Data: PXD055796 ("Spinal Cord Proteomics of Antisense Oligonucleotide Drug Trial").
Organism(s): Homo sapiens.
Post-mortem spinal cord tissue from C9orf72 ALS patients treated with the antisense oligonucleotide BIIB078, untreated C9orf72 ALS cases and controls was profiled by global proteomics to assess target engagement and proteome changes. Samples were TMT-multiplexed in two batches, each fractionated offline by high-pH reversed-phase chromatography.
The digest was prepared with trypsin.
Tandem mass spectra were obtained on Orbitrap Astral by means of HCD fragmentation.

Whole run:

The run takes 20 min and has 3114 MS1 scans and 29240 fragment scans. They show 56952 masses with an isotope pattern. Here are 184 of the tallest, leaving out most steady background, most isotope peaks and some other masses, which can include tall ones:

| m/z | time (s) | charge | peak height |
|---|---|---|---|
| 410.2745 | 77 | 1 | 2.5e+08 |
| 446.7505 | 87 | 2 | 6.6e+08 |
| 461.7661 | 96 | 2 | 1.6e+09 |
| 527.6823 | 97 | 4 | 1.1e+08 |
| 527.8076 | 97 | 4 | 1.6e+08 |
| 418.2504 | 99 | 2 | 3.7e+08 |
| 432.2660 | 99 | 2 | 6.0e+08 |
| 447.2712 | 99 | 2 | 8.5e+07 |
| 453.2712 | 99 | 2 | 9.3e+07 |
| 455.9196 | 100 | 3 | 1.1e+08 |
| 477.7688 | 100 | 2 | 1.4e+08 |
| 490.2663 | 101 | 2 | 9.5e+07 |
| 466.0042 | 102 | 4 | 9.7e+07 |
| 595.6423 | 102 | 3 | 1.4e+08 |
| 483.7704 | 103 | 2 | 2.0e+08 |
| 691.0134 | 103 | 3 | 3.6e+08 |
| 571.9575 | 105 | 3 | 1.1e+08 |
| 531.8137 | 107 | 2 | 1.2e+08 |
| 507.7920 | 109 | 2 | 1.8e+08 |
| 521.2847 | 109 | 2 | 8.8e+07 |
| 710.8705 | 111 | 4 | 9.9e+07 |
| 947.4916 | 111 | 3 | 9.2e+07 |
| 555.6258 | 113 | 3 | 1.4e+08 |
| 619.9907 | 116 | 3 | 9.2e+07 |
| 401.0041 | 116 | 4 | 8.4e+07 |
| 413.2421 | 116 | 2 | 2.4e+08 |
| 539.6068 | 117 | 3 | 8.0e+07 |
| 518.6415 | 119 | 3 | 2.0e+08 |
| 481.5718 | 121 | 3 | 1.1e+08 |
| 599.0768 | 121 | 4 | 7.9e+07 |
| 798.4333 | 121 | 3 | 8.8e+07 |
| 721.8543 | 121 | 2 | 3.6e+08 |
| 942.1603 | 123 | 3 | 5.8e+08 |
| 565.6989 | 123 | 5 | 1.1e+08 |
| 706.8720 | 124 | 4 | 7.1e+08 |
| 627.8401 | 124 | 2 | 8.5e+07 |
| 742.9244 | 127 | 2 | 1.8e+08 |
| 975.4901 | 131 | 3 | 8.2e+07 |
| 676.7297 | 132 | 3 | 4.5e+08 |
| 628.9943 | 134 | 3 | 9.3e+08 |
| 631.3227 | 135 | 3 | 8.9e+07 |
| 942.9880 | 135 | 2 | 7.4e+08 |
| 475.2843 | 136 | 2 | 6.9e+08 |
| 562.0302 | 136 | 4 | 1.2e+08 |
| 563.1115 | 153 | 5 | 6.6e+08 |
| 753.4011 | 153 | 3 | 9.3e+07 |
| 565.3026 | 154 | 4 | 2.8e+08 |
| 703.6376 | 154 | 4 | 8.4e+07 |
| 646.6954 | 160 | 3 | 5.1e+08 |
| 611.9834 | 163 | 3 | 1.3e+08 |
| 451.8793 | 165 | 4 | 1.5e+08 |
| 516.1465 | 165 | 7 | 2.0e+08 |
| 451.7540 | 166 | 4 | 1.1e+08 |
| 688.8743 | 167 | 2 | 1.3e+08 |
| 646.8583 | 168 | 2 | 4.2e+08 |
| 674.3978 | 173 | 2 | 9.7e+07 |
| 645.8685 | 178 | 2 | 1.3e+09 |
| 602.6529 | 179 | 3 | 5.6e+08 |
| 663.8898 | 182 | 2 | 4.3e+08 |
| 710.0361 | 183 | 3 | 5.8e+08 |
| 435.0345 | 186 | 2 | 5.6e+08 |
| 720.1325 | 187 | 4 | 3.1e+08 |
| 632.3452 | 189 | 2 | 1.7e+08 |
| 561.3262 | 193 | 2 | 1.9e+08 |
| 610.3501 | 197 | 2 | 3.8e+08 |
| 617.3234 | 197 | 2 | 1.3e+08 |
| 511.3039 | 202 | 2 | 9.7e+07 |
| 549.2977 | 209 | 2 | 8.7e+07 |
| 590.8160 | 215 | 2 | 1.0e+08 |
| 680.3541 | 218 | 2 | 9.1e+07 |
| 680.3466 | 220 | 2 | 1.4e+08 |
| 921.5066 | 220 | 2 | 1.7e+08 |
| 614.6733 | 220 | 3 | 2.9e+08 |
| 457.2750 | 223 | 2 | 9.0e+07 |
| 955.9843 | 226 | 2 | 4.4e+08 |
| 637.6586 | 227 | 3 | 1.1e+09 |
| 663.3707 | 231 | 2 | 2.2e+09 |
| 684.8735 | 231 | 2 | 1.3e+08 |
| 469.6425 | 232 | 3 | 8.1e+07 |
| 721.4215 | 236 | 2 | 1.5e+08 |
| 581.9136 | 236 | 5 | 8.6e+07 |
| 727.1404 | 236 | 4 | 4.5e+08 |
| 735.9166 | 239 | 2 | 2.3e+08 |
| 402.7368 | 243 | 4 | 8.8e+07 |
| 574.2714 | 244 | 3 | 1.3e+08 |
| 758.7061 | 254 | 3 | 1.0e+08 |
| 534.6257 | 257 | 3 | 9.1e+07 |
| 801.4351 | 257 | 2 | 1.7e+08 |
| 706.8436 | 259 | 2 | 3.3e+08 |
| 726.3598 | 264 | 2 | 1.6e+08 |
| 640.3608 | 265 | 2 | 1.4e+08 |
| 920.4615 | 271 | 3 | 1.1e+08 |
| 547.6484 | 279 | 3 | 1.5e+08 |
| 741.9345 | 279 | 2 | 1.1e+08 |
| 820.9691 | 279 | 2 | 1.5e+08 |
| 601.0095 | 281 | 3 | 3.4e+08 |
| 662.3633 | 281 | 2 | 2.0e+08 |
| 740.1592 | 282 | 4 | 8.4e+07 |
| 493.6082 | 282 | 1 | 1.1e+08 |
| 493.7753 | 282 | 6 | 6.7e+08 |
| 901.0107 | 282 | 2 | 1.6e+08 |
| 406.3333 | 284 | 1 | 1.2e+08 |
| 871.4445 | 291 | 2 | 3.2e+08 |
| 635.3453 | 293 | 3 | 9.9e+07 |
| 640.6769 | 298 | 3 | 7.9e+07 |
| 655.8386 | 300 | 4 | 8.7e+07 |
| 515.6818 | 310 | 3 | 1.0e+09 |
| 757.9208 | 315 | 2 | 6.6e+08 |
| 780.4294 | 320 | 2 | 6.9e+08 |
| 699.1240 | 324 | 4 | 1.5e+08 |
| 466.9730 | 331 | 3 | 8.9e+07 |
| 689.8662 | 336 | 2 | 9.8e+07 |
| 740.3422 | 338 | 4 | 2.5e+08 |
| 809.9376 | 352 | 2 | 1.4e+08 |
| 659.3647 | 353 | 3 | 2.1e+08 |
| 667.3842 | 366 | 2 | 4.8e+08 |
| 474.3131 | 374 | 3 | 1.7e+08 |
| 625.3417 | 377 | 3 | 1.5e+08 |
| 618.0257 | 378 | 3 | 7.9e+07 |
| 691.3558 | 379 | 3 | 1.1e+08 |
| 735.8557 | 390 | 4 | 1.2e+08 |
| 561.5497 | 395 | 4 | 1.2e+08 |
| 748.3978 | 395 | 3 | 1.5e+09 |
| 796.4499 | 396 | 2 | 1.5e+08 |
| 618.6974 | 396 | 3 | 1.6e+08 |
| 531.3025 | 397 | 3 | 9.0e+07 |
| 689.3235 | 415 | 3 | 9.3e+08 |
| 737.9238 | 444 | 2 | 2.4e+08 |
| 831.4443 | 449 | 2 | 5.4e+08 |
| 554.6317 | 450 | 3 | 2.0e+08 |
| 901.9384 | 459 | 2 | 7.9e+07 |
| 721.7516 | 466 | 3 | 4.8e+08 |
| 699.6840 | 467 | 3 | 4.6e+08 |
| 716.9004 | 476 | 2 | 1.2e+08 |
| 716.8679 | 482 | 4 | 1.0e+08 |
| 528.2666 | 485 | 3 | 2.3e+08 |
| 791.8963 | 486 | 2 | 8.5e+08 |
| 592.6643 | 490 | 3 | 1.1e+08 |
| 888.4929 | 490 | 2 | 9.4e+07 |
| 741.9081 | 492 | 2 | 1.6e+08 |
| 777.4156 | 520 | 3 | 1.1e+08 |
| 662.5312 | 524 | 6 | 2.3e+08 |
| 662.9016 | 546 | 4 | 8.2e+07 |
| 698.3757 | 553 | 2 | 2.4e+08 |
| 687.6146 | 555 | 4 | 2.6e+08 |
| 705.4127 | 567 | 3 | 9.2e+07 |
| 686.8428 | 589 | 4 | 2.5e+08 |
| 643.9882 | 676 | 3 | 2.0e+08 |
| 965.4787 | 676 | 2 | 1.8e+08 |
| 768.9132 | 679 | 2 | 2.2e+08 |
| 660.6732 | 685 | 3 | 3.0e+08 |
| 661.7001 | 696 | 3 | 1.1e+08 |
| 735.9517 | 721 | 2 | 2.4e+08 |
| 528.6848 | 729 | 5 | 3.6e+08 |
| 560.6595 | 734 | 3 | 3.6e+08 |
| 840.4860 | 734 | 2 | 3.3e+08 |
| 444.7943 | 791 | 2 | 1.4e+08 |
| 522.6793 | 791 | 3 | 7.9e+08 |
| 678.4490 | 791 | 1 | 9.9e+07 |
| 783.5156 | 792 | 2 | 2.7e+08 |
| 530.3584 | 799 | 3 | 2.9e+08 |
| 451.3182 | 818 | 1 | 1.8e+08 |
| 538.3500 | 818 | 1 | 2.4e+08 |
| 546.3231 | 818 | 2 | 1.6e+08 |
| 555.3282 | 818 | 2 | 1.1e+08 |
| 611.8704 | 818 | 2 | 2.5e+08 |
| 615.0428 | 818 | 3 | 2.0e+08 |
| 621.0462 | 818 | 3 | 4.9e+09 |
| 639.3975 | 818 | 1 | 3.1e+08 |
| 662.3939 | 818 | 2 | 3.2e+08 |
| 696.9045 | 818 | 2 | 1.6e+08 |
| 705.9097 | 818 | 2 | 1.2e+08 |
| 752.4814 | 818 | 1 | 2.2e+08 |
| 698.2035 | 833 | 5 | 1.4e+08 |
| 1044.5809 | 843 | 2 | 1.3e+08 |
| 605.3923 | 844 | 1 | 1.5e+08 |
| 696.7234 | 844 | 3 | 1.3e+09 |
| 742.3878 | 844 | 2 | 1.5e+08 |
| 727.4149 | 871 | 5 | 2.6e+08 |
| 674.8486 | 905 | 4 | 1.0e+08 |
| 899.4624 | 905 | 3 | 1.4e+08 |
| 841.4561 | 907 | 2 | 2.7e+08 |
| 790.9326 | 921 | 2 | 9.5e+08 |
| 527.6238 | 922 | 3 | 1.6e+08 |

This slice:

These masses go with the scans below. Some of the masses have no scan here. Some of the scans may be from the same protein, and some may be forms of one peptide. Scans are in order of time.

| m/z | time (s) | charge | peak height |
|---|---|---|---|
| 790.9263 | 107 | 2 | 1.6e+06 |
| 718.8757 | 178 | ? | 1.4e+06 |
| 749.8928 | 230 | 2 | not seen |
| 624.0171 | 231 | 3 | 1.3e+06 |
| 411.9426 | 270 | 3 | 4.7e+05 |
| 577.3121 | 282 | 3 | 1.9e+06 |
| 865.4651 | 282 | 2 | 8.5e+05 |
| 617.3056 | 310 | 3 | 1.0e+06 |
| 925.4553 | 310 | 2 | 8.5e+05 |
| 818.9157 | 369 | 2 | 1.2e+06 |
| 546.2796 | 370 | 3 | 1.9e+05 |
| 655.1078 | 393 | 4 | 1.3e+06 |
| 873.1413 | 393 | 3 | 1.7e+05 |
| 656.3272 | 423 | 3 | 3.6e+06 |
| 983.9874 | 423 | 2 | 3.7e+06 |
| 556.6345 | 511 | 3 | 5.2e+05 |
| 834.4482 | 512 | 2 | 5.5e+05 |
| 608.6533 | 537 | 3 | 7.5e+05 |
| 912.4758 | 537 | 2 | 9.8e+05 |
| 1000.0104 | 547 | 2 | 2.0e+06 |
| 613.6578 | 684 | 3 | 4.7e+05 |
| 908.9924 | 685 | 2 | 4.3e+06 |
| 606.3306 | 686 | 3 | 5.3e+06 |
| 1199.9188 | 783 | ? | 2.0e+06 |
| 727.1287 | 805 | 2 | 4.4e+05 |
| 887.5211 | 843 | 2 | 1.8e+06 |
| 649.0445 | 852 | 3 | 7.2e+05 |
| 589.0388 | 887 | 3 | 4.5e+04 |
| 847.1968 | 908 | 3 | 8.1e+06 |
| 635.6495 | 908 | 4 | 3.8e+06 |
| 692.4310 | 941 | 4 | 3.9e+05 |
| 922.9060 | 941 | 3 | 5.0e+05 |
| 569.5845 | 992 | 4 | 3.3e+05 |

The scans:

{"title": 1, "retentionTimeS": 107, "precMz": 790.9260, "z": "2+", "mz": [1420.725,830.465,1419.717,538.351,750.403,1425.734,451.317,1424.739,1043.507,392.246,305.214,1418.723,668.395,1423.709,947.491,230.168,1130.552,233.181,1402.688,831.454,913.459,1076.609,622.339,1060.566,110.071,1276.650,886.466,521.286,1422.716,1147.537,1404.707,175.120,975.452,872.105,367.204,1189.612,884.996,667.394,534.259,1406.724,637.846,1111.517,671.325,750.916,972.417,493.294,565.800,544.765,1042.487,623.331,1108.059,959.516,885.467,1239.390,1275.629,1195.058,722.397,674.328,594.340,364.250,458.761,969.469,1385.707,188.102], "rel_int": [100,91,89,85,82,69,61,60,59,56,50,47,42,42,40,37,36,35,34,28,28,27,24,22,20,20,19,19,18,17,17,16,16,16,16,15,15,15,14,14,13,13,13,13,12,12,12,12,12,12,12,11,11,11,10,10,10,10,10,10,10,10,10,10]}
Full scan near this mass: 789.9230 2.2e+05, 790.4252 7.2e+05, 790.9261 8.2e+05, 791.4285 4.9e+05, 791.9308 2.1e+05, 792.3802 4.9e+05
Peptide: (tmtpro)-SELDFM(ox)SK(tmtpro) [0.95]
From: Titin (TTN, Q8WZ42)
Peak labels:
- 305.21: intact tag
- 364.25: a1
- 392.25: b1
- 451.32: y1
- 493.29: a2
- 521.29: b2
- 538.35: y2
- 947.49: y5
- 1043.51: b6
- 1060.57: y6
- 1130.55: b7
- 1189.61: y7

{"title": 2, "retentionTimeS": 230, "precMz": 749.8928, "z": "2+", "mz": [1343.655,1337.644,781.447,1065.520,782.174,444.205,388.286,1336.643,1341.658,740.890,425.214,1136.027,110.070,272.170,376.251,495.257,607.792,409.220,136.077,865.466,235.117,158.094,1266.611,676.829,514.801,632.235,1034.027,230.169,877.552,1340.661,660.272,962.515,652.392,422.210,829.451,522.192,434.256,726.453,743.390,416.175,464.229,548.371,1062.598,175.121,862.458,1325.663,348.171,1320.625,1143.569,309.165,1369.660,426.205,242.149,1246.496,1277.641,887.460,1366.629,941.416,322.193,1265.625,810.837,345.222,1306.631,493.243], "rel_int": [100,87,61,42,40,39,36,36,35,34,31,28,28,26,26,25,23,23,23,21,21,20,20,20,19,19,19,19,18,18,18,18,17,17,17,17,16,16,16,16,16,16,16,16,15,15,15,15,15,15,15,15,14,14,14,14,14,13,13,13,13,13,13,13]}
Peptide: unidentified

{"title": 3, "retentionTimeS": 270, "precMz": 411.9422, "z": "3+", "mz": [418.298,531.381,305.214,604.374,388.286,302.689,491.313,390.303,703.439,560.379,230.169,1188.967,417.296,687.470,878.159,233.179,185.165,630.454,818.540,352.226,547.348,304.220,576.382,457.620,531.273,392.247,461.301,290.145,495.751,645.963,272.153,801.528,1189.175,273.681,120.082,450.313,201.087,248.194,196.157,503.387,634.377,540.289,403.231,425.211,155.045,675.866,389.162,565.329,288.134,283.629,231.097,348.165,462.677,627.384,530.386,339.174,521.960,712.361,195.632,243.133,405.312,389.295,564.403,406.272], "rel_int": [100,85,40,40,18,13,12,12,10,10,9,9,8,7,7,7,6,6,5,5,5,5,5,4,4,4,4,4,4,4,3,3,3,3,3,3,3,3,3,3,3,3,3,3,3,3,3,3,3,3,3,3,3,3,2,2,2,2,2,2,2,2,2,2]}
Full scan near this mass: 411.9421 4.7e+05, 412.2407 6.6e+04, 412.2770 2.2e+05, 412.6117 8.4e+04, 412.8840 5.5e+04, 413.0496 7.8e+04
Peptide: no confident match

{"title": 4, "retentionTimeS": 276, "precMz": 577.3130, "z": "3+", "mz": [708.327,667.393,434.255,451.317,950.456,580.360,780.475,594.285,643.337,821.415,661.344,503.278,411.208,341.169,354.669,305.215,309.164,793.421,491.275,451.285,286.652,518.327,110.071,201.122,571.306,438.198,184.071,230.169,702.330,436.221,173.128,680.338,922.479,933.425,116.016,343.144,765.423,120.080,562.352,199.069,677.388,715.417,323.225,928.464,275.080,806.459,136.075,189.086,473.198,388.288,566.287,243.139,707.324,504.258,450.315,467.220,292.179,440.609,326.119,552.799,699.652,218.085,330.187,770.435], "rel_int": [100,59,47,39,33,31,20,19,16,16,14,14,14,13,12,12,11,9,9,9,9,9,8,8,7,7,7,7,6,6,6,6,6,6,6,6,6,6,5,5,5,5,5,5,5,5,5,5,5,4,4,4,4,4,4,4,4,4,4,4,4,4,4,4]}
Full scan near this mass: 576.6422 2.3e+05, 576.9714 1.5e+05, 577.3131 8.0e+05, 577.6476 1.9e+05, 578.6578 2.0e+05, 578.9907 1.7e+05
Peptide: (tmtpro)-EC(cam)NLELSEK(tmtpro) [0.99]
From: Myomegalin (PDE4DIP, Q5VU43)
Peak labels:
- 173.13: internal-LS-CO
- 201.12: internal-LS
- 275.08: internal-C(cam)N
- 305.22: intact tag
- 434.26: b1
- 451.32: y1
- 562.35: y2-H2O
- 566.29: a2
- 571.31: prec-H2O³⁺
- 580.36: y2
- 594.29: b2
- 667.39: y3
- 680.34: a3
- 708.33: b3
- 780.48: y4
- 793.42: a4
- 821.42: b4
- 933.43: b5-NH3
- 950.46: b5

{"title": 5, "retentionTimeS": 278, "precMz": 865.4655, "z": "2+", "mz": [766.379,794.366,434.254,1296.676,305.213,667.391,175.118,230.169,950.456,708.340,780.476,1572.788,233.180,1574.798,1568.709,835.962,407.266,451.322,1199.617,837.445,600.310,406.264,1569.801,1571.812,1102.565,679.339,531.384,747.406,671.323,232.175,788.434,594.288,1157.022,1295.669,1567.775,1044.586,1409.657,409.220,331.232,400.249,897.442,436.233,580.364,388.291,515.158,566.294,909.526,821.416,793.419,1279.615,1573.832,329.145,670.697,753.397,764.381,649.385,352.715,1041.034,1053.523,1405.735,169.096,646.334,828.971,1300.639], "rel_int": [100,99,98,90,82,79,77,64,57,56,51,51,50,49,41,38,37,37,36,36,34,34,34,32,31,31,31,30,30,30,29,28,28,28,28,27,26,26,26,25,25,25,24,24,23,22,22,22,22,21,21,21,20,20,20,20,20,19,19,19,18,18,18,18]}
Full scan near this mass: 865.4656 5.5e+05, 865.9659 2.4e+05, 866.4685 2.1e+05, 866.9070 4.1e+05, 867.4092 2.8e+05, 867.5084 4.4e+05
The same neutral mass as scan 4, at another charge and at about the same time. Shared peaks include that scan's b2, b3, b4, b5, y1, y2, y3 and y4.
Peptide: (tmtpro)-EC(cam)NLELSEK(tmtpro) [0.99]
From: Myomegalin (PDE4DIP, Q5VU43)
Peak labels:
- 305.21: intact tag
- 406.26: a1
- 434.25: b1
- 451.32: y1
- 566.29: a2
- 580.36: y2
- 594.29: b2
- 649.39: y3-H2O
- 667.39: y3
- 708.34: b3
- 780.48: y4
- 793.42: a4
- 821.42: b4
- 909.53: y5
- 950.46: b5
- 1279.62: b8
- 1296.68: y8

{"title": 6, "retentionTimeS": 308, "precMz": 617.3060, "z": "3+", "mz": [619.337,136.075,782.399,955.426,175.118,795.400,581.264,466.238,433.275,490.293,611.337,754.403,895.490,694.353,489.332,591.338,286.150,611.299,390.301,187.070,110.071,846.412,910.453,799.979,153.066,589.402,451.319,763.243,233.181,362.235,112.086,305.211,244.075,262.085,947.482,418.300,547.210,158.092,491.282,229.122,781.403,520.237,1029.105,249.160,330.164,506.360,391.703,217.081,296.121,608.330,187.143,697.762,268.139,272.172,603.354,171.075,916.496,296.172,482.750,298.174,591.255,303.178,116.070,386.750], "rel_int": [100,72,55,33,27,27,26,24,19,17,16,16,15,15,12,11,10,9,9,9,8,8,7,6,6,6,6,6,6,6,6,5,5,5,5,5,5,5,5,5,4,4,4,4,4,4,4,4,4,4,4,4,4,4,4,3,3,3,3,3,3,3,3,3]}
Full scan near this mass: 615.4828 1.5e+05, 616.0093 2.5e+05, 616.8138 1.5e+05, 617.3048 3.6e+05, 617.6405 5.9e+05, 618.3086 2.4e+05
Peptide: (tmtpro)-QGEYIC(cam)TLDYQR [0.99]
From: Actin-binding LIM protein 2 (ABLIM2, Q6H8Q1)
Peak labels:
- 112.09: imm(R-NH3)
- 136.08: imm(Y)
- 158.09: y1-NH3
- 175.12: y1
- 187.07: internal-GE
- 244.08: internal-C(cam)T-H2O
- 262.09: internal-C(cam)T
- 286.15: y2-NH3
- 303.18: y2
- 330.16: internal-TLD
- 433.28: b1
- 466.24: y3
- 490.29: b2
- 520.24: internal-LDYQ
- 581.26: y4
- 591.34: a3
- 611.30: prec-H2O³⁺
- 619.34: b3
- 694.35: y5
- 754.40: a4
- 782.40: b4
- 795.40: y6
- 895.49: b5
- 955.43: y7

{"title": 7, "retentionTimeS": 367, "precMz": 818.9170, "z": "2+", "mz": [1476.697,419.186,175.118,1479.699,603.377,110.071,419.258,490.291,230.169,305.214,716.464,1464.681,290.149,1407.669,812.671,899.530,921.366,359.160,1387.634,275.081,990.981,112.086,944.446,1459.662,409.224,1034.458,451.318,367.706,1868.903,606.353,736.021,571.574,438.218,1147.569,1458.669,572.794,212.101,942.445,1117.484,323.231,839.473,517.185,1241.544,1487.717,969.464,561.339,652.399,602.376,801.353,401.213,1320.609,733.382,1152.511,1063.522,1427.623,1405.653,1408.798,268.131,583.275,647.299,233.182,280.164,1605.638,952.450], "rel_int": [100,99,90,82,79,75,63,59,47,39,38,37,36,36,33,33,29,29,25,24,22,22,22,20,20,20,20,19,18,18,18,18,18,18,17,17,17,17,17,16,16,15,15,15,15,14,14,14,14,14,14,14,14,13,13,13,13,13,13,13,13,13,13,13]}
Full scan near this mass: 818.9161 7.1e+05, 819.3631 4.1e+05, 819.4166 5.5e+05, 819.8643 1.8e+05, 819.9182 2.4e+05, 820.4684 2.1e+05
Peptide: (tmtpro)-NAIINC(cam)LDEDR [0.99]
From: MICAL-like protein 1 (MICALL1, Q8N3F8)
Peak labels:
- 112.09: imm(R-NH3)
- 175.12: y1
- 290.15: y2
- 305.21: intact tag
- 419.19: y3
- 419.26: b1
- 490.29: b2
- 517.19: y4-NH3
- 603.38: b3
- 647.30: y5
- 716.46: b4
- 921.37: y7
- 1034.46: y8

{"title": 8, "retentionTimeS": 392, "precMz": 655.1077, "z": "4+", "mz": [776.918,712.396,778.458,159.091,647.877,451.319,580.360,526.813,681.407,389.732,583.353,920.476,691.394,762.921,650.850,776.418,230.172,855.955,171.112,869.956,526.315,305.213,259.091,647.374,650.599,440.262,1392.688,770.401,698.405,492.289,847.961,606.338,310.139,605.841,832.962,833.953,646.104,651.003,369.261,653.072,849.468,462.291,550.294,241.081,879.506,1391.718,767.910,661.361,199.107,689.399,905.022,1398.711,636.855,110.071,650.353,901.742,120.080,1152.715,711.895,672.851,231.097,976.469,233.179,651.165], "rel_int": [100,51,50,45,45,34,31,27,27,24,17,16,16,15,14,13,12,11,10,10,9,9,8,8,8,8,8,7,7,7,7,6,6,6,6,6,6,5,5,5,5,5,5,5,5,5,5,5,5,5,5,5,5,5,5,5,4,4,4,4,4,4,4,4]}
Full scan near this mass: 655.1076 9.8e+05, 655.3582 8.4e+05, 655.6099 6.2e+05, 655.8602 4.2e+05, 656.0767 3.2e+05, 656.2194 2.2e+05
Peptide: (tmtpro)-K(tmtpro)GEELEEEWTPTEK(tmtpro) [0.99]
From: Adipocyte enhancer-binding protein 1 (AEBP1, Q8IUX7)
Peak labels:
- 159.09: imm(W)
- 171.11: internal-TP-CO
- 199.11: internal-TP
- 231.10: internal-TE
- 241.08: internal-EE-H2O
- 259.09: internal-EE
- 305.21: intact tag
- 369.26: b1²⁺
- 389.73: y4²⁺
- 440.26: y5²⁺
- 451.32: y1
- 462.29: b3²⁺
- 526.81: b4²⁺
- 580.36: y2
- 583.35: b5²⁺
- 647.88: b6²⁺
- 650.60: prec-H2O⁴⁺
- 650.85: prec-NH3⁴⁺
- 681.41: y3
- 712.40: b7²⁺
- 767.91: b8-H2O²⁺
- 776.92: b8²⁺
- 778.46: y4
- 869.96: b9²⁺
- 879.51: y5
- 920.48: b10²⁺

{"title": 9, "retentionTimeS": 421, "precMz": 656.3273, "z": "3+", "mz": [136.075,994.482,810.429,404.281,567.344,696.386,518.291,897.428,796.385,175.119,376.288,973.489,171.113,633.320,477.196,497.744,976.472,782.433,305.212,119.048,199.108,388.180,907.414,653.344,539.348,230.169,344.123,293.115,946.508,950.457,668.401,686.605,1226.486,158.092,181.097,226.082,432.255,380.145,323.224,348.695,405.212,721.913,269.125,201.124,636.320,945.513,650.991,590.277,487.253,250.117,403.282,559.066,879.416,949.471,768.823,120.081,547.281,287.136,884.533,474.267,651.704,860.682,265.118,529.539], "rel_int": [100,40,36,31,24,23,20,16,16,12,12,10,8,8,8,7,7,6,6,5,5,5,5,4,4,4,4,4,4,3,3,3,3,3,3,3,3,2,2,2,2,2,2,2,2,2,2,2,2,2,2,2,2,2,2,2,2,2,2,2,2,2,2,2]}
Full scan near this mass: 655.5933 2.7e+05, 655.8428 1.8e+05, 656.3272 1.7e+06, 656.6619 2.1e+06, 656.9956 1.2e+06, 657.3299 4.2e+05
Peptide: (tmtpro)-VYENYPTYDLTER [0.99]
From: Protein DEK (DEK, P35659)
Peak labels:
- 136.08: imm(Y)
- 158.09: y1-NH3
- 171.11: internal-PT-CO
- 175.12: y1
- 181.10: internal-PT-H2O
- 199.11: internal-PT
- 265.12: internal-TY
- 287.14: y2-NH3
- 293.12: internal-YE
- 305.21: intact tag
- 376.29: a1
- 380.15: internal-TYD
- 388.18: y3-NH3
- 404.28: b1
- 405.21: y3
- 477.20: internal-PTYD
- 497.74: y8²⁺
- 518.29: y4
- 539.35: a2
- 567.34: b2
- 590.28: internal-PTYDL
- 633.32: y5
- 696.39: b3
- 782.43: a4
- 796.39: y6
- 810.43: b4
- 879.42: y7-H2O
- 897.43: y7
- 973.49: b5
- 976.47: y8-H2O
- 994.48: y8

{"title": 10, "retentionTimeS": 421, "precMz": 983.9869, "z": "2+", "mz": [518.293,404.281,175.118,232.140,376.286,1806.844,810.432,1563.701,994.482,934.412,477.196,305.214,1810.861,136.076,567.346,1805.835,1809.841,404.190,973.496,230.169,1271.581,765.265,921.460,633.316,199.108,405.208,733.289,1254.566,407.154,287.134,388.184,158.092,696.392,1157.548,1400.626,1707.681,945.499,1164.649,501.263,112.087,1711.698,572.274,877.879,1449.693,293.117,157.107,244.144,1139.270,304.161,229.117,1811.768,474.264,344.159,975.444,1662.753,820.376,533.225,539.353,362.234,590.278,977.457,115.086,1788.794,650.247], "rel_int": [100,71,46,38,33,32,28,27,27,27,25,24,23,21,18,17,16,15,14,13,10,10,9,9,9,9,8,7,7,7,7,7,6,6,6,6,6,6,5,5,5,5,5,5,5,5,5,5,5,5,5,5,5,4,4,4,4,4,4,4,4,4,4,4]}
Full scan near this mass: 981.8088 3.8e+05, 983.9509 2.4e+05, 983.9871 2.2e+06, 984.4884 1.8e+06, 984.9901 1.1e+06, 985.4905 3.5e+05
Same neutral mass as scan 9, at another charge and at about the same time. The peaks in common include that scan's b3, b4, b5, y1, y3, y4, y5 and y8.
Peptide: (tmtpro)-VYENYPTYDLTER [0.99]
From: Protein DEK (DEK, P35659)
Peak labels:
- 112.09: imm(R-NH3)
- 136.08: imm(Y)
- 157.11: y1-H2O
- 158.09: y1-NH3
- 175.12: y1
- 199.11: internal-PT
- 229.12: internal-DL
- 287.13: y2-NH3
- 304.16: y2
- 305.21: intact tag
- 376.29: a1
- 388.18: y3-NH3
- 404.28: b1
- 405.21: y3
- 407.15: internal-YEN
- 477.20: internal-PTYD
- 501.26: y4-NH3
- 518.29: y4
- 539.35: a2
- 567.35: b2
- 590.28: internal-PTYDL
- 633.32: y5
- 696.39: b3
- 810.43: b4
- 945.50: a5
- 973.50: b5
- 977.46: y8-NH3
- 994.48: y8
- 1157.55: y9
- 1254.57: y10-NH3
- 1271.58: y10
- 1400.63: y11
- 1449.69: b9
- 1563.70: y12

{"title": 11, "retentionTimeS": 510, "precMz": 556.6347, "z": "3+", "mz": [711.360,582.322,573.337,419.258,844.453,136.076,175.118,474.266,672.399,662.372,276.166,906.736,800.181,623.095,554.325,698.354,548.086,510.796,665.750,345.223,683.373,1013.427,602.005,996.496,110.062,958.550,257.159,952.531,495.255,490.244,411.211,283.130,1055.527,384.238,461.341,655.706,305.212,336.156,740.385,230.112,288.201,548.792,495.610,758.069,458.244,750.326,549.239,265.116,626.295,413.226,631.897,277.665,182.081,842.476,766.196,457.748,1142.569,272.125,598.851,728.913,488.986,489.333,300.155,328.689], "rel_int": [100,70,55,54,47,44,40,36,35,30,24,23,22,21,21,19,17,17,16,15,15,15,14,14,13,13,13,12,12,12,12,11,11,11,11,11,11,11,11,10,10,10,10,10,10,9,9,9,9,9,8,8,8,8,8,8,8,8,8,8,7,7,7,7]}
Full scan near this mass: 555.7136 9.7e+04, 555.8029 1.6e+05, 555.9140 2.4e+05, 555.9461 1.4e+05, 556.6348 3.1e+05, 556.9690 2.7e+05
Peptide: (tmtpro)-NYELGDVVEAVR [0.99]
From: E3 ubiquitin-protein ligase RNF31 (RNF31, Q96EP0)
Peak labels:
- 136.08: imm(Y)
- 175.12: y1
- 257.16: y2-NH3
- 272.13: internal-GDV
- 300.16: internal-ELG
- 305.21: intact tag
- 345.22: y3
- 419.26: b1
- 474.27: y4
- 554.33: a2
- 573.34: y5
- 582.32: b2
- 672.40: y6
- 683.37: a3
- 711.36: b3
- 844.45: y8
- 996.50: b6

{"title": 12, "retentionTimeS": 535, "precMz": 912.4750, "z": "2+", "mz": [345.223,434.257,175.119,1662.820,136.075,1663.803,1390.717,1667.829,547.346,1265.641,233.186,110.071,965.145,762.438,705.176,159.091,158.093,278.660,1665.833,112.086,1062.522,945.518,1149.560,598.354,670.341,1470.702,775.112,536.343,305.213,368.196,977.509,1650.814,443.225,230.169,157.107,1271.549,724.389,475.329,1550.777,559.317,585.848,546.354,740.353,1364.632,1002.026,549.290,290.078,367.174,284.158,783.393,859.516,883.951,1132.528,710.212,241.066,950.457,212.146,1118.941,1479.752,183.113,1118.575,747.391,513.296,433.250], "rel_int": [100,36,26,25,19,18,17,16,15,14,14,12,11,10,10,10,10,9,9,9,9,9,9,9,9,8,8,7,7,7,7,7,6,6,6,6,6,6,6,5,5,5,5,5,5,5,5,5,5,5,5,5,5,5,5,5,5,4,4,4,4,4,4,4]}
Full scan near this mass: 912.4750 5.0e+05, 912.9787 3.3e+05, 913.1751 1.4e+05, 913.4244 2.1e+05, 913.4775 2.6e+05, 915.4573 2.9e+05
Peptide: (tmtpro)-Q(deam)IQSLTC(cam)EVDGLR [0.99]
From: Peripherin (PRPH, P41219)
Peak labels:
- 157.11: y1-H2O
- 158.09: y1-NH3
- 175.12: y1
- 305.21: intact tag
- 345.22: y3
- 434.26: b1
- 443.23: y4-NH3
- 547.35: b2
- 559.32: y5
- 670.34: y6-H2O
- 762.44: b4
- 1062.52: y9
- 1118.58: b7-H2O
- 1132.53: y10-NH3
- 1149.56: y10
- 1265.64: b8
- 1390.72: y12
- 1479.75: b10

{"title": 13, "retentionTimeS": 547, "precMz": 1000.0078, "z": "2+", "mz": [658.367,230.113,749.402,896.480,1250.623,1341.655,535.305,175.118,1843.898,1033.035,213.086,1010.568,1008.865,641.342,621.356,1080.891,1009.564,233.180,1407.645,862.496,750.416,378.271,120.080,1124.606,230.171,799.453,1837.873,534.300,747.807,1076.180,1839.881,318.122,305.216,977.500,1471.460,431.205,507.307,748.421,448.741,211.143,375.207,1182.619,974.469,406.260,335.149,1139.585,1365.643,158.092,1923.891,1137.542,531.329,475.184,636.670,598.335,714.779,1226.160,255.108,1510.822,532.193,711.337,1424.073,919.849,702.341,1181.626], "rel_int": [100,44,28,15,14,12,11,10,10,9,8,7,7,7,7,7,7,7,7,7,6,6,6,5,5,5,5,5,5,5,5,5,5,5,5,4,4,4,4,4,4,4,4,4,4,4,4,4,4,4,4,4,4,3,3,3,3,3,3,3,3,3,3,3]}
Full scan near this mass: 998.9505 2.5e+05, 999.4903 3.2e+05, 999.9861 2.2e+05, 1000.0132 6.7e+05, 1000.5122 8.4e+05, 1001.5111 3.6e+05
Peptide: (tmtpro)-TEVDIYNSDPLIC(cam)R [0.99]
From: Monoglyceride lipase (MGLL, Q99685)
Peak labels:
- 158.09: y1-NH3
- 175.12: y1
- 211.14: internal-PL
- 213.09: internal-DP
- 305.22: intact tag
- 318.12: y2-NH3
- 335.15: y2
- 378.27: a1
- 406.26: b1
- 431.21: y3-NH3
- 507.31: a2
- 535.31: b2
- 641.34: y5-NH3
- 658.37: y5
- 749.40: b4
- 974.47: y8
- 1137.54: y9
- 1139.59: b7
- 1250.62: y10
- 1341.66: b9
- 1365.64: y11

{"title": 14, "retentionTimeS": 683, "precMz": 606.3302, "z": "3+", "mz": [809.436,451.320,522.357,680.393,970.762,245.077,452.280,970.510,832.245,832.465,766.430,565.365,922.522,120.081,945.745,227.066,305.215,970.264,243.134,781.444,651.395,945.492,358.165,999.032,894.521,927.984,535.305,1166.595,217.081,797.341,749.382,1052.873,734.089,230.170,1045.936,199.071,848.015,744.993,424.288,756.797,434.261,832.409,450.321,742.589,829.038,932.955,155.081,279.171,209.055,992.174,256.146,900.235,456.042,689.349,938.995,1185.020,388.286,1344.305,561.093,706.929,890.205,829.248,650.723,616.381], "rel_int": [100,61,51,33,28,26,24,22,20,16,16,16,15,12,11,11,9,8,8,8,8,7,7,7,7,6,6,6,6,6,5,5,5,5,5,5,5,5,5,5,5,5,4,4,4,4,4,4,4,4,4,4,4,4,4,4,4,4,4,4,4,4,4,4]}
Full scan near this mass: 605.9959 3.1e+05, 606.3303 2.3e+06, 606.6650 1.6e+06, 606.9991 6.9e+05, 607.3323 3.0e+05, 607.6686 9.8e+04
Peptide: (tmtpro)-FLDELEDEAK(tmtpro) [0.99]
From: Cytochrome c oxidase assembly factor 3 homolog, mitochondrial (COA3, Q9Y2R0)
Peak labels:
- 120.08: imm(F)
- 217.08: internal-DE-CO
- 227.07: internal-DE-H2O
- 243.13: internal-EL
- 245.08: internal-DE
- 305.22: intact tag
- 424.29: a1
- 451.32: y1
- 452.28: b1
- 522.36: y2
- 565.37: b2
- 651.40: y3
- 680.39: b3
- 766.43: y4
- 781.44: a4
- 809.44: b4
- 894.52: a5
- 922.52: b5
- 1166.60: b7

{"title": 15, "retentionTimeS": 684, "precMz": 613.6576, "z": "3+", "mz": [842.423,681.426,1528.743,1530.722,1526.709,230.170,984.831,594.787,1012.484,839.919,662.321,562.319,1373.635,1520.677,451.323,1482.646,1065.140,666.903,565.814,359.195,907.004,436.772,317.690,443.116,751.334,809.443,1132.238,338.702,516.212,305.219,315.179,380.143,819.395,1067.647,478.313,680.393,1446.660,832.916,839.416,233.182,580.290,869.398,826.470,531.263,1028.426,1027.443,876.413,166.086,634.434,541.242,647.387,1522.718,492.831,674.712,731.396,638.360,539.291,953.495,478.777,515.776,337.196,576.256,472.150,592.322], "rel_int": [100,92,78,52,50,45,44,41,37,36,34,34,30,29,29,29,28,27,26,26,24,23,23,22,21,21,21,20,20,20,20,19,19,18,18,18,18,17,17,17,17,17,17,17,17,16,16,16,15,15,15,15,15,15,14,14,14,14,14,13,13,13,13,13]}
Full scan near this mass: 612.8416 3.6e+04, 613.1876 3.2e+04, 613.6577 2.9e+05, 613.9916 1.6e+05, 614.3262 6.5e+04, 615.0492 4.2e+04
Peptide: unassigned

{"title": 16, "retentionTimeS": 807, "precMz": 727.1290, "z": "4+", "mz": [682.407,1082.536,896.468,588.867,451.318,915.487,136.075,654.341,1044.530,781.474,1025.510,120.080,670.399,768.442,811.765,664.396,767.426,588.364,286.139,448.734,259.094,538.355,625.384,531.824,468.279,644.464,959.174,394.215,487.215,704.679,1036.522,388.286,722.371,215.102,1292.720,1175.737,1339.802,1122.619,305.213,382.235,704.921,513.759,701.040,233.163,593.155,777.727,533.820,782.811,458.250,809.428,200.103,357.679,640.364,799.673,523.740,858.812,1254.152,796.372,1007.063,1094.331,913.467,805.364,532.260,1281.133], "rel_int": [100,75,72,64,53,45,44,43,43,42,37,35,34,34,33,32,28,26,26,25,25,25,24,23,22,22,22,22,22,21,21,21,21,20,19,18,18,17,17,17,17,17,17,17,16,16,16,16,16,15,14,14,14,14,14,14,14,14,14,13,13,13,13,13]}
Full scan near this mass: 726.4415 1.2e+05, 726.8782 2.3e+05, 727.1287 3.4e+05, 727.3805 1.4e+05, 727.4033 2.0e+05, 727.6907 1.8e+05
Peptide: (tmtpro)-YGELEEGIDVLDSDGNLVGSSK(tmtpro) via the M+1 peak [0.99]
From: Sideroflexin-5 (SFXN5, Q8TD22)
Peak labels:
- 136.08: imm(Y)
- 286.14: internal-GID
- 305.21: intact tag
- 382.24: y5-H2O²⁺
- 451.32: y1
- 468.28: b1
- 538.36: y2
- 625.38: y3
- 654.34: b3
- 664.40: y4-H2O
- 682.41: y4
- 722.37: prec-H2O⁴⁺
- 767.43: b4
- 781.47: y5
- 896.47: b5
- 1025.51: b6
- 1082.54: b7

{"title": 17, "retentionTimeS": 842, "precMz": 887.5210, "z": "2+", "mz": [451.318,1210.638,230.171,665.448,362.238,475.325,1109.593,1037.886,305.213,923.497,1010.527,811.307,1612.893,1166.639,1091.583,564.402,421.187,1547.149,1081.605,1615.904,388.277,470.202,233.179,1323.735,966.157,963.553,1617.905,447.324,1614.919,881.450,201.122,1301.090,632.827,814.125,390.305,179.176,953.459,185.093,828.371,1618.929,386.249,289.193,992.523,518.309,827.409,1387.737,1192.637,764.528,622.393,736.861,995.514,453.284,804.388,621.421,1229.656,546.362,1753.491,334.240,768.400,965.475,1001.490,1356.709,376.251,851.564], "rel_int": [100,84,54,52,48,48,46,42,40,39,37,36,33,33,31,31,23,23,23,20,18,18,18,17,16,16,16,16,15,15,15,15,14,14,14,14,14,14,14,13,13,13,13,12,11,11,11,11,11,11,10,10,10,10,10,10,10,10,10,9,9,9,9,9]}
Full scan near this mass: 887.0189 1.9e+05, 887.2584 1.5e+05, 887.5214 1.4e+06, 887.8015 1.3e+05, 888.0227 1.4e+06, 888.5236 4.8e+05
Peptide: (tmtpro)-GIFN(-nh3)GFSVTLK(tmtpro) [0.70]; other [0.30]
From: Solute carrier family 25 member 3 (SLC25A3, Q00325), if the peptide is right
Peak labels:
- 201.12: internal-VT
- 305.21: intact tag
- 334.24: a1
- 362.24: b1
- 447.32: a2
- 451.32: y1
- 475.33: b2
- 564.40: y2
- 622.39: b3
- 665.45: y3
- 764.53: y4
- 851.56: y5
- 923.50: b6
- 992.52: b7-H2O
- 1010.53: b7
- 1081.61: a8
- 1091.58: b8-H2O
- 1109.59: b8
- 1192.64: b9-H2O
- 1210.64: b9
- 1323.74: b10

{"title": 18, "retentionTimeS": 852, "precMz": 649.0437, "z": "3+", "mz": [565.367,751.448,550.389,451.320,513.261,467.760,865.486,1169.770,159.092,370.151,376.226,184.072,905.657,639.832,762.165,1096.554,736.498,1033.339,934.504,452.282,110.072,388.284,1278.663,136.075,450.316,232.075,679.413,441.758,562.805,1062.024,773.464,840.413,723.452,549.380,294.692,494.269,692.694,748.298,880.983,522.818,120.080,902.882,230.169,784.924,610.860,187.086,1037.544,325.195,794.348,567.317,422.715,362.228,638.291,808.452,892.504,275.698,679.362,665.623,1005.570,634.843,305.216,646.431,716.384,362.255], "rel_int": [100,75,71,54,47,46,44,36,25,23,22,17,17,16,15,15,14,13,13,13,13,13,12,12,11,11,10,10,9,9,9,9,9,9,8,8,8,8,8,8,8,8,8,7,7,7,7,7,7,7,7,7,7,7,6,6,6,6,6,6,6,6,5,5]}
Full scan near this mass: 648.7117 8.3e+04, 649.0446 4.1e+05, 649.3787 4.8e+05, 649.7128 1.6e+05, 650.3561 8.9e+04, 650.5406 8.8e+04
Peptide: (tmtpro)-FLWNC(cam)ALSVVK(tmtpro) [0.99]
From: Phospholipid-transporting ATPase ABCA1 (ABCA1, O95477)
Peak labels:
- 120.08: imm(F)
- 159.09: imm(W)
- 232.08: internal-C(cam)A
- 275.70: y2²⁺
- 305.22: intact tag
- 451.32: y1
- 452.28: b1
- 550.39: y2
- 565.37: b2
- 723.45: a3
- 736.50: y4
- 751.45: b3
- 865.49: b4
- 1096.55: b6
- 1278.66: b8-H2O

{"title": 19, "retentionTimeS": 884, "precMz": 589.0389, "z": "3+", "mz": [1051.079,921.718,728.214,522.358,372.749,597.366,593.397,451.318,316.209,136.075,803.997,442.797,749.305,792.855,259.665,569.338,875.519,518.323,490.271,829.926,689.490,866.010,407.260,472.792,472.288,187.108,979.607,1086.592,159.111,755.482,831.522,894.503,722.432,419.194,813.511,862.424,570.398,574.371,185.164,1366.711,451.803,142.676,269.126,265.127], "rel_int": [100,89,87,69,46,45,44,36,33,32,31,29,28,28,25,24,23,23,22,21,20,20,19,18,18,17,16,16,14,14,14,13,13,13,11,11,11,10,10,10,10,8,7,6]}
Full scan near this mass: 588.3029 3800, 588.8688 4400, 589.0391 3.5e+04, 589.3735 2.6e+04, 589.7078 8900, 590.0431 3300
Peptide: (tmtpro)-VNLLSVLEAAK(tmtpro) [0.99]
From: Peroxiredoxin-like 2A (PRXL2A, Q9BRX8)
Peak labels:
- 451.32: y1
- 518.32: b2
- 522.36: y2
- 593.40: y3
- 722.43: y4
- 813.51: b5-H2O
- 831.52: b5

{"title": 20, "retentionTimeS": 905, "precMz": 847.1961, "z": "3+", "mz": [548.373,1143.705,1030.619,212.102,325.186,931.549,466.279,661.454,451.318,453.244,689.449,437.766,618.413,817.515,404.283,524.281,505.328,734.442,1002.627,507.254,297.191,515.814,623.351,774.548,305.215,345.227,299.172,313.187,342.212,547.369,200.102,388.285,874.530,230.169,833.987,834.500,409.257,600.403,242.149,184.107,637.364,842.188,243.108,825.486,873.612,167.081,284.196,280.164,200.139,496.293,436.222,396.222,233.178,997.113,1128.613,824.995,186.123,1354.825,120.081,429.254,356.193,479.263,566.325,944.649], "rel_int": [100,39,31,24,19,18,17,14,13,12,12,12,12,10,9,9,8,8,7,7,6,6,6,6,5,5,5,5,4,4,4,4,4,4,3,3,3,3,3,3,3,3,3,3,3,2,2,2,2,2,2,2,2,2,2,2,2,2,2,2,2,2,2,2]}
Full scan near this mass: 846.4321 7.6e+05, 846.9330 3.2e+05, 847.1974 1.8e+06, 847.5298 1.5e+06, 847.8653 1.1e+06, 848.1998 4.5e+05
Peptide: (tmtpro)-VTIAQGGVLPNIQAVLLPK(tmtpro) [0.99]
From: Histone H2A type 1-A (H2AC1, Q96QV6) (or a close relative)
Peak labels:
- 184.11: internal-PN-CO
- 200.10: internal-AQ
- 212.10: internal-PN
- 242.15: internal-IQ
- 243.11: internal-QGG
- 284.20: internal-AVL
- 299.17: internal-QAV
- 305.22: intact tag
- 313.19: internal-IAQ
- 325.19: internal-LPN
- 356.19: internal-NIQ
- 404.28: b1
- 451.32: y1
- 453.24: internal-PNIQ
- 505.33: b2
- 524.28: internal-PNIQA
- 548.37: y2
- 600.40: b3-H2O
- 618.41: b3
- 623.35: internal-PNIQAV
- 661.45: y3
- 689.45: b4
- 774.55: y4
- 817.52: b5
- 873.61: y5
- 874.53: b6
- 931.55: b7
- 944.65: y6
- 1002.63: a8
- 1030.62: b8
- 1143.71: b9
- 1354.83: b11

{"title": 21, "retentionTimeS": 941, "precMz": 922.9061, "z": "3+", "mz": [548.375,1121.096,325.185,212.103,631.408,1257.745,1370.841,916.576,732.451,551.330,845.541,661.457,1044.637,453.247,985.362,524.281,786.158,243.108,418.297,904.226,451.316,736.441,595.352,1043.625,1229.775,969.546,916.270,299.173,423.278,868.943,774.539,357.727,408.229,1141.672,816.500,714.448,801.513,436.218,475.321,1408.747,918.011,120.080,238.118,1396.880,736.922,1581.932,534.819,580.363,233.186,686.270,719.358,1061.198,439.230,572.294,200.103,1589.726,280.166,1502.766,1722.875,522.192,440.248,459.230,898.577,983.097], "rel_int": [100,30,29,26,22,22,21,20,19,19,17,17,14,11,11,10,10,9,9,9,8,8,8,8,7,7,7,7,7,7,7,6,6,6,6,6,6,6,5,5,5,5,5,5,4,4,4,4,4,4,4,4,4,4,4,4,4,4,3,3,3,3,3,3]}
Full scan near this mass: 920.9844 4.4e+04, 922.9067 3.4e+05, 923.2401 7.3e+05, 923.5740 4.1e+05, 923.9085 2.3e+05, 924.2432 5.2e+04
Relative to scan 20, this peptide measures about 227.13 Da heavier. Recurring here: scan 20's y1, y2, y3 and y4. Shifted by that mass: that scan's b1 to 631.41 (b4 here), b2 to 732.45 (b5 here), b3 to 845.54 (b6 here), b4 to 916.58 (b7 here), b5 to 1044.64 (b8 here).
Peptide: (tmtpro)-LGGVTIAQGGVLPNIQAVLLPK(tmtpro) [0.99]
From: Histone H2A type 1-A (H2AC1, Q96QV6) (or a close relative)
Peak labels:
- 200.10: internal-AQ
- 212.10: internal-PN
- 243.11: internal-QGG
- 299.17: internal-QAV
- 325.19: internal-LPN
- 418.30: b1
- 451.32: y1
- 453.25: internal-PNIQ
- 475.32: b2
- 524.28: internal-PNIQA
- 548.38: y2
- 631.41: b4
- 661.46: y3
- 714.45: b5-H2O
- 732.45: b5
- 774.54: y4
- 845.54: b6
- 898.58: b7-H2O
- 916.58: b7
- 1044.64: b8
- 1257.75: b11
- 1370.84: b12
- 1396.88: y10
- 1581.93: b14

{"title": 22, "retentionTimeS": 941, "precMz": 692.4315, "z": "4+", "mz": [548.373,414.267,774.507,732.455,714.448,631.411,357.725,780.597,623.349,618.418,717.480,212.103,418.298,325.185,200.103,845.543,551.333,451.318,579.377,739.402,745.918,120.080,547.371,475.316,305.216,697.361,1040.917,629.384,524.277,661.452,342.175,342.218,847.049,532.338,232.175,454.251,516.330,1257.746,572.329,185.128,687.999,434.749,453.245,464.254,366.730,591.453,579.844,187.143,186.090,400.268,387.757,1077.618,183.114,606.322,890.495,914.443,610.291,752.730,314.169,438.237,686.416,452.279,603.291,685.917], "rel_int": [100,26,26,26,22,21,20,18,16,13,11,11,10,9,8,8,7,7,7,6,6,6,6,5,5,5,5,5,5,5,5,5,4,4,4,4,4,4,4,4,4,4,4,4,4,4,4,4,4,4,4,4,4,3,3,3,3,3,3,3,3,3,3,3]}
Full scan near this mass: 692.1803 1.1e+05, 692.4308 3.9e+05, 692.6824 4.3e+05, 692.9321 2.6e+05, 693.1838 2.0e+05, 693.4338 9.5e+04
Same neutral mass as scan 21, at another charge and at about the same time. The peaks in common include scan 21's b2, b4, b5, b6, b11, y1, y2 and y3.
Peptide: (tmtpro)-LGGVTIAQGGVLPNIQAVLLPK(tmtpro) [0.90]
From: Histone H2A type 1-A (H2AC1, Q96QV6) (or a close relative)
Peak labels:
- 305.22: intact tag
- 325.19: internal-LPN
- 342.18: internal-QGGV
- 418.30: b1
- 451.32: y1
- 453.25: internal-PNIQ
- 475.32: b2
- 532.34: b3
- 548.37: y2
- 623.35: internal-PNIQAV
- 631.41: b4
- 661.45: y3
- 714.45: b5-H2O
- 732.46: b5
- 845.54: b6
- 1257.75: b11

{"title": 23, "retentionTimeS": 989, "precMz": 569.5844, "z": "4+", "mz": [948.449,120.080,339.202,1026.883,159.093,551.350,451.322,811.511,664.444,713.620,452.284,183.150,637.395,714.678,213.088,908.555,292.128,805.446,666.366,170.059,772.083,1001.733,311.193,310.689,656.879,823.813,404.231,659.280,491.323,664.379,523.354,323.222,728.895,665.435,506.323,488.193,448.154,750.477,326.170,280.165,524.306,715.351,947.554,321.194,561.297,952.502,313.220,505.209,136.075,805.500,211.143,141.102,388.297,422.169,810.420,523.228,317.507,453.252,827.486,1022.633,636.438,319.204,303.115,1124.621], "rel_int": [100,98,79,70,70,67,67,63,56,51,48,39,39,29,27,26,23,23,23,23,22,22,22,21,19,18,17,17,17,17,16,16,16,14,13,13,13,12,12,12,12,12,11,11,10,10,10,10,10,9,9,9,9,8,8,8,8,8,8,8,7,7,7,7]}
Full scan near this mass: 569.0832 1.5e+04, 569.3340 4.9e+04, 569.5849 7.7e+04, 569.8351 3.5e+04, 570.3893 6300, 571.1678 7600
Peptide: (tmtpro)-FVIFPIQYPDIWK(tmtpro) via the M+1 peak [0.99]
From: Ribonucleoside-diphosphate reductase subunit M2 B (RRM2B, Q7LG56)
Peak labels:
- 120.08: imm(F)
- 136.08: imm(Y)
- 159.09: imm(W)
- 310.69: y2-NH3²⁺
- 311.19: y2-NH3²⁺+i
- 319.20: y2²⁺
- 326.17: internal-PDI
- 339.20: internal-PIQ
- 451.32: y1
- 452.28: b1
- 523.35: a2
- 551.35: b2
- 636.44: a3
- 637.40: y2
- 664.44: b3
- 750.48: y3
- 811.51: b4
- 908.56: b5

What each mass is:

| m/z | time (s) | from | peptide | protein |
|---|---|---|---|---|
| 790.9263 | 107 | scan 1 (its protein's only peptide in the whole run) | (tmtpro)-SELDFM(ox)SK(tmtpro) | TTN (rests on one peptide) |
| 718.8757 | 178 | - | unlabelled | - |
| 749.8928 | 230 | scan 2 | unlabelled | - |
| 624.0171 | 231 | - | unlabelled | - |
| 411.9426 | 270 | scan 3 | unlabelled | - |
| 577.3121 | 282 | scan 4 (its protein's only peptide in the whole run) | (tmtpro)-EC(cam)NLELSEK(tmtpro) | PDE4DIP (rests on one peptide) |
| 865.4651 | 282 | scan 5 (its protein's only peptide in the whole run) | (tmtpro)-EC(cam)NLELSEK(tmtpro) | PDE4DIP (rests on one peptide) |
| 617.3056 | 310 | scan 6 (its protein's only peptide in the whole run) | (tmtpro)-QGEYIC(cam)TLDYQR | ABLIM2 (rests on one peptide) |
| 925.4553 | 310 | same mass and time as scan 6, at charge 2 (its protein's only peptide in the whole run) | (tmtpro)-QGEYIC(cam)TLDYQR | ABLIM2 (rests on one peptide) |
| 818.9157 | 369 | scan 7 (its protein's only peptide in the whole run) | (tmtpro)-NAIINC(cam)LDEDR | MICALL1 (rests on one peptide) |
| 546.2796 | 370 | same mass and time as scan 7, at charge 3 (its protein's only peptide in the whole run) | (tmtpro)-NAIINC(cam)LDEDR | MICALL1 (rests on one peptide) |
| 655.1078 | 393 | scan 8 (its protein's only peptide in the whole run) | (tmtpro)-K(tmtpro)GEELEEEWTPTEK(tmtpro) | AEBP1 (rests on one peptide) |
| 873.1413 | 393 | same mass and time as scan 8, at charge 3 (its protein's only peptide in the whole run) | (tmtpro)-K(tmtpro)GEELEEEWTPTEK(tmtpro) | AEBP1 (rests on one peptide) |
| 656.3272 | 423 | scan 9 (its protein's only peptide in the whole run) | (tmtpro)-VYENYPTYDLTER | DEK (rests on one peptide) |
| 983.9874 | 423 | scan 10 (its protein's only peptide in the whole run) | (tmtpro)-VYENYPTYDLTER | DEK (rests on one peptide) |
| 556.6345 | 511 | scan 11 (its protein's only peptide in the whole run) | (tmtpro)-NYELGDVVEAVR | RNF31 (rests on one peptide) |
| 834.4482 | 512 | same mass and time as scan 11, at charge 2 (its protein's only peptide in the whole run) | (tmtpro)-NYELGDVVEAVR | RNF31 (rests on one peptide) |
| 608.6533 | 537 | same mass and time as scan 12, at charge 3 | (tmtpro)-Q(deam)IQSLTC(cam)EVDGLR | PRPH |
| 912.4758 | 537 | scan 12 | (tmtpro)-Q(deam)IQSLTC(cam)EVDGLR | PRPH |
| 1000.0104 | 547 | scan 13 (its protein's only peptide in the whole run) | (tmtpro)-TEVDIYNSDPLIC(cam)R | MGLL (rests on one peptide) |
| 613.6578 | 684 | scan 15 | unlabelled | - |
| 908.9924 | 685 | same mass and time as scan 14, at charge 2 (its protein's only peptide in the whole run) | (tmtpro)-FLDELEDEAK(tmtpro) | COA3 (rests on one peptide) |
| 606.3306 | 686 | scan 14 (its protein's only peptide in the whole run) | (tmtpro)-FLDELEDEAK(tmtpro) | COA3 (rests on one peptide) |
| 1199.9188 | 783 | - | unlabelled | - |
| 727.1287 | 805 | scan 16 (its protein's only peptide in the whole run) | (tmtpro)-YGELEEGIDVLDSDGNLVGSSK(tmtpro) via the M+1 peak | SFXN5 (rests on one peptide) |
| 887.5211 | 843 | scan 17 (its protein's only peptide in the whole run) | (tmtpro)-GIFN(-nh3)GFSVTLK(tmtpro) (uncertain) | SLC25A3, if the peptide is right (rests on one peptide) |
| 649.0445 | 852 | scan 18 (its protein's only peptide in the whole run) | (tmtpro)-FLWNC(cam)ALSVVK(tmtpro) | ABCA1 (rests on one peptide) |
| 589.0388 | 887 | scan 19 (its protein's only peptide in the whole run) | (tmtpro)-VNLLSVLEAAK(tmtpro) | PRXL2A (rests on one peptide) |
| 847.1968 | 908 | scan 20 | (tmtpro)-VTIAQGGVLPNIQAVLLPK(tmtpro) | H2AC1 (or a close relative) |
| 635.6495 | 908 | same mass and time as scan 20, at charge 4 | (tmtpro)-VTIAQGGVLPNIQAVLLPK(tmtpro) | H2AC1 (or a close relative) |
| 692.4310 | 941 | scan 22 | (tmtpro)-LGGVTIAQGGVLPNIQAVLLPK(tmtpro) | H2AC1 (or a close relative) |
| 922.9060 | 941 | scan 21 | (tmtpro)-LGGVTIAQGGVLPNIQAVLLPK(tmtpro) | H2AC1 (or a close relative) |
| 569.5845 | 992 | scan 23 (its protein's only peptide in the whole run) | (tmtpro)-FVIFPIQYPDIWK(tmtpro) via the M+1 peak | RRM2B (rests on one peptide) |

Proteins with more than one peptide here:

- Scans 20, 21 and 22: 2 peptides of Histone H2A type 1-A (H2AC1, Q96QV6). These scans cover residues 98-119 of its 131 residues. Each could also come from a close relative.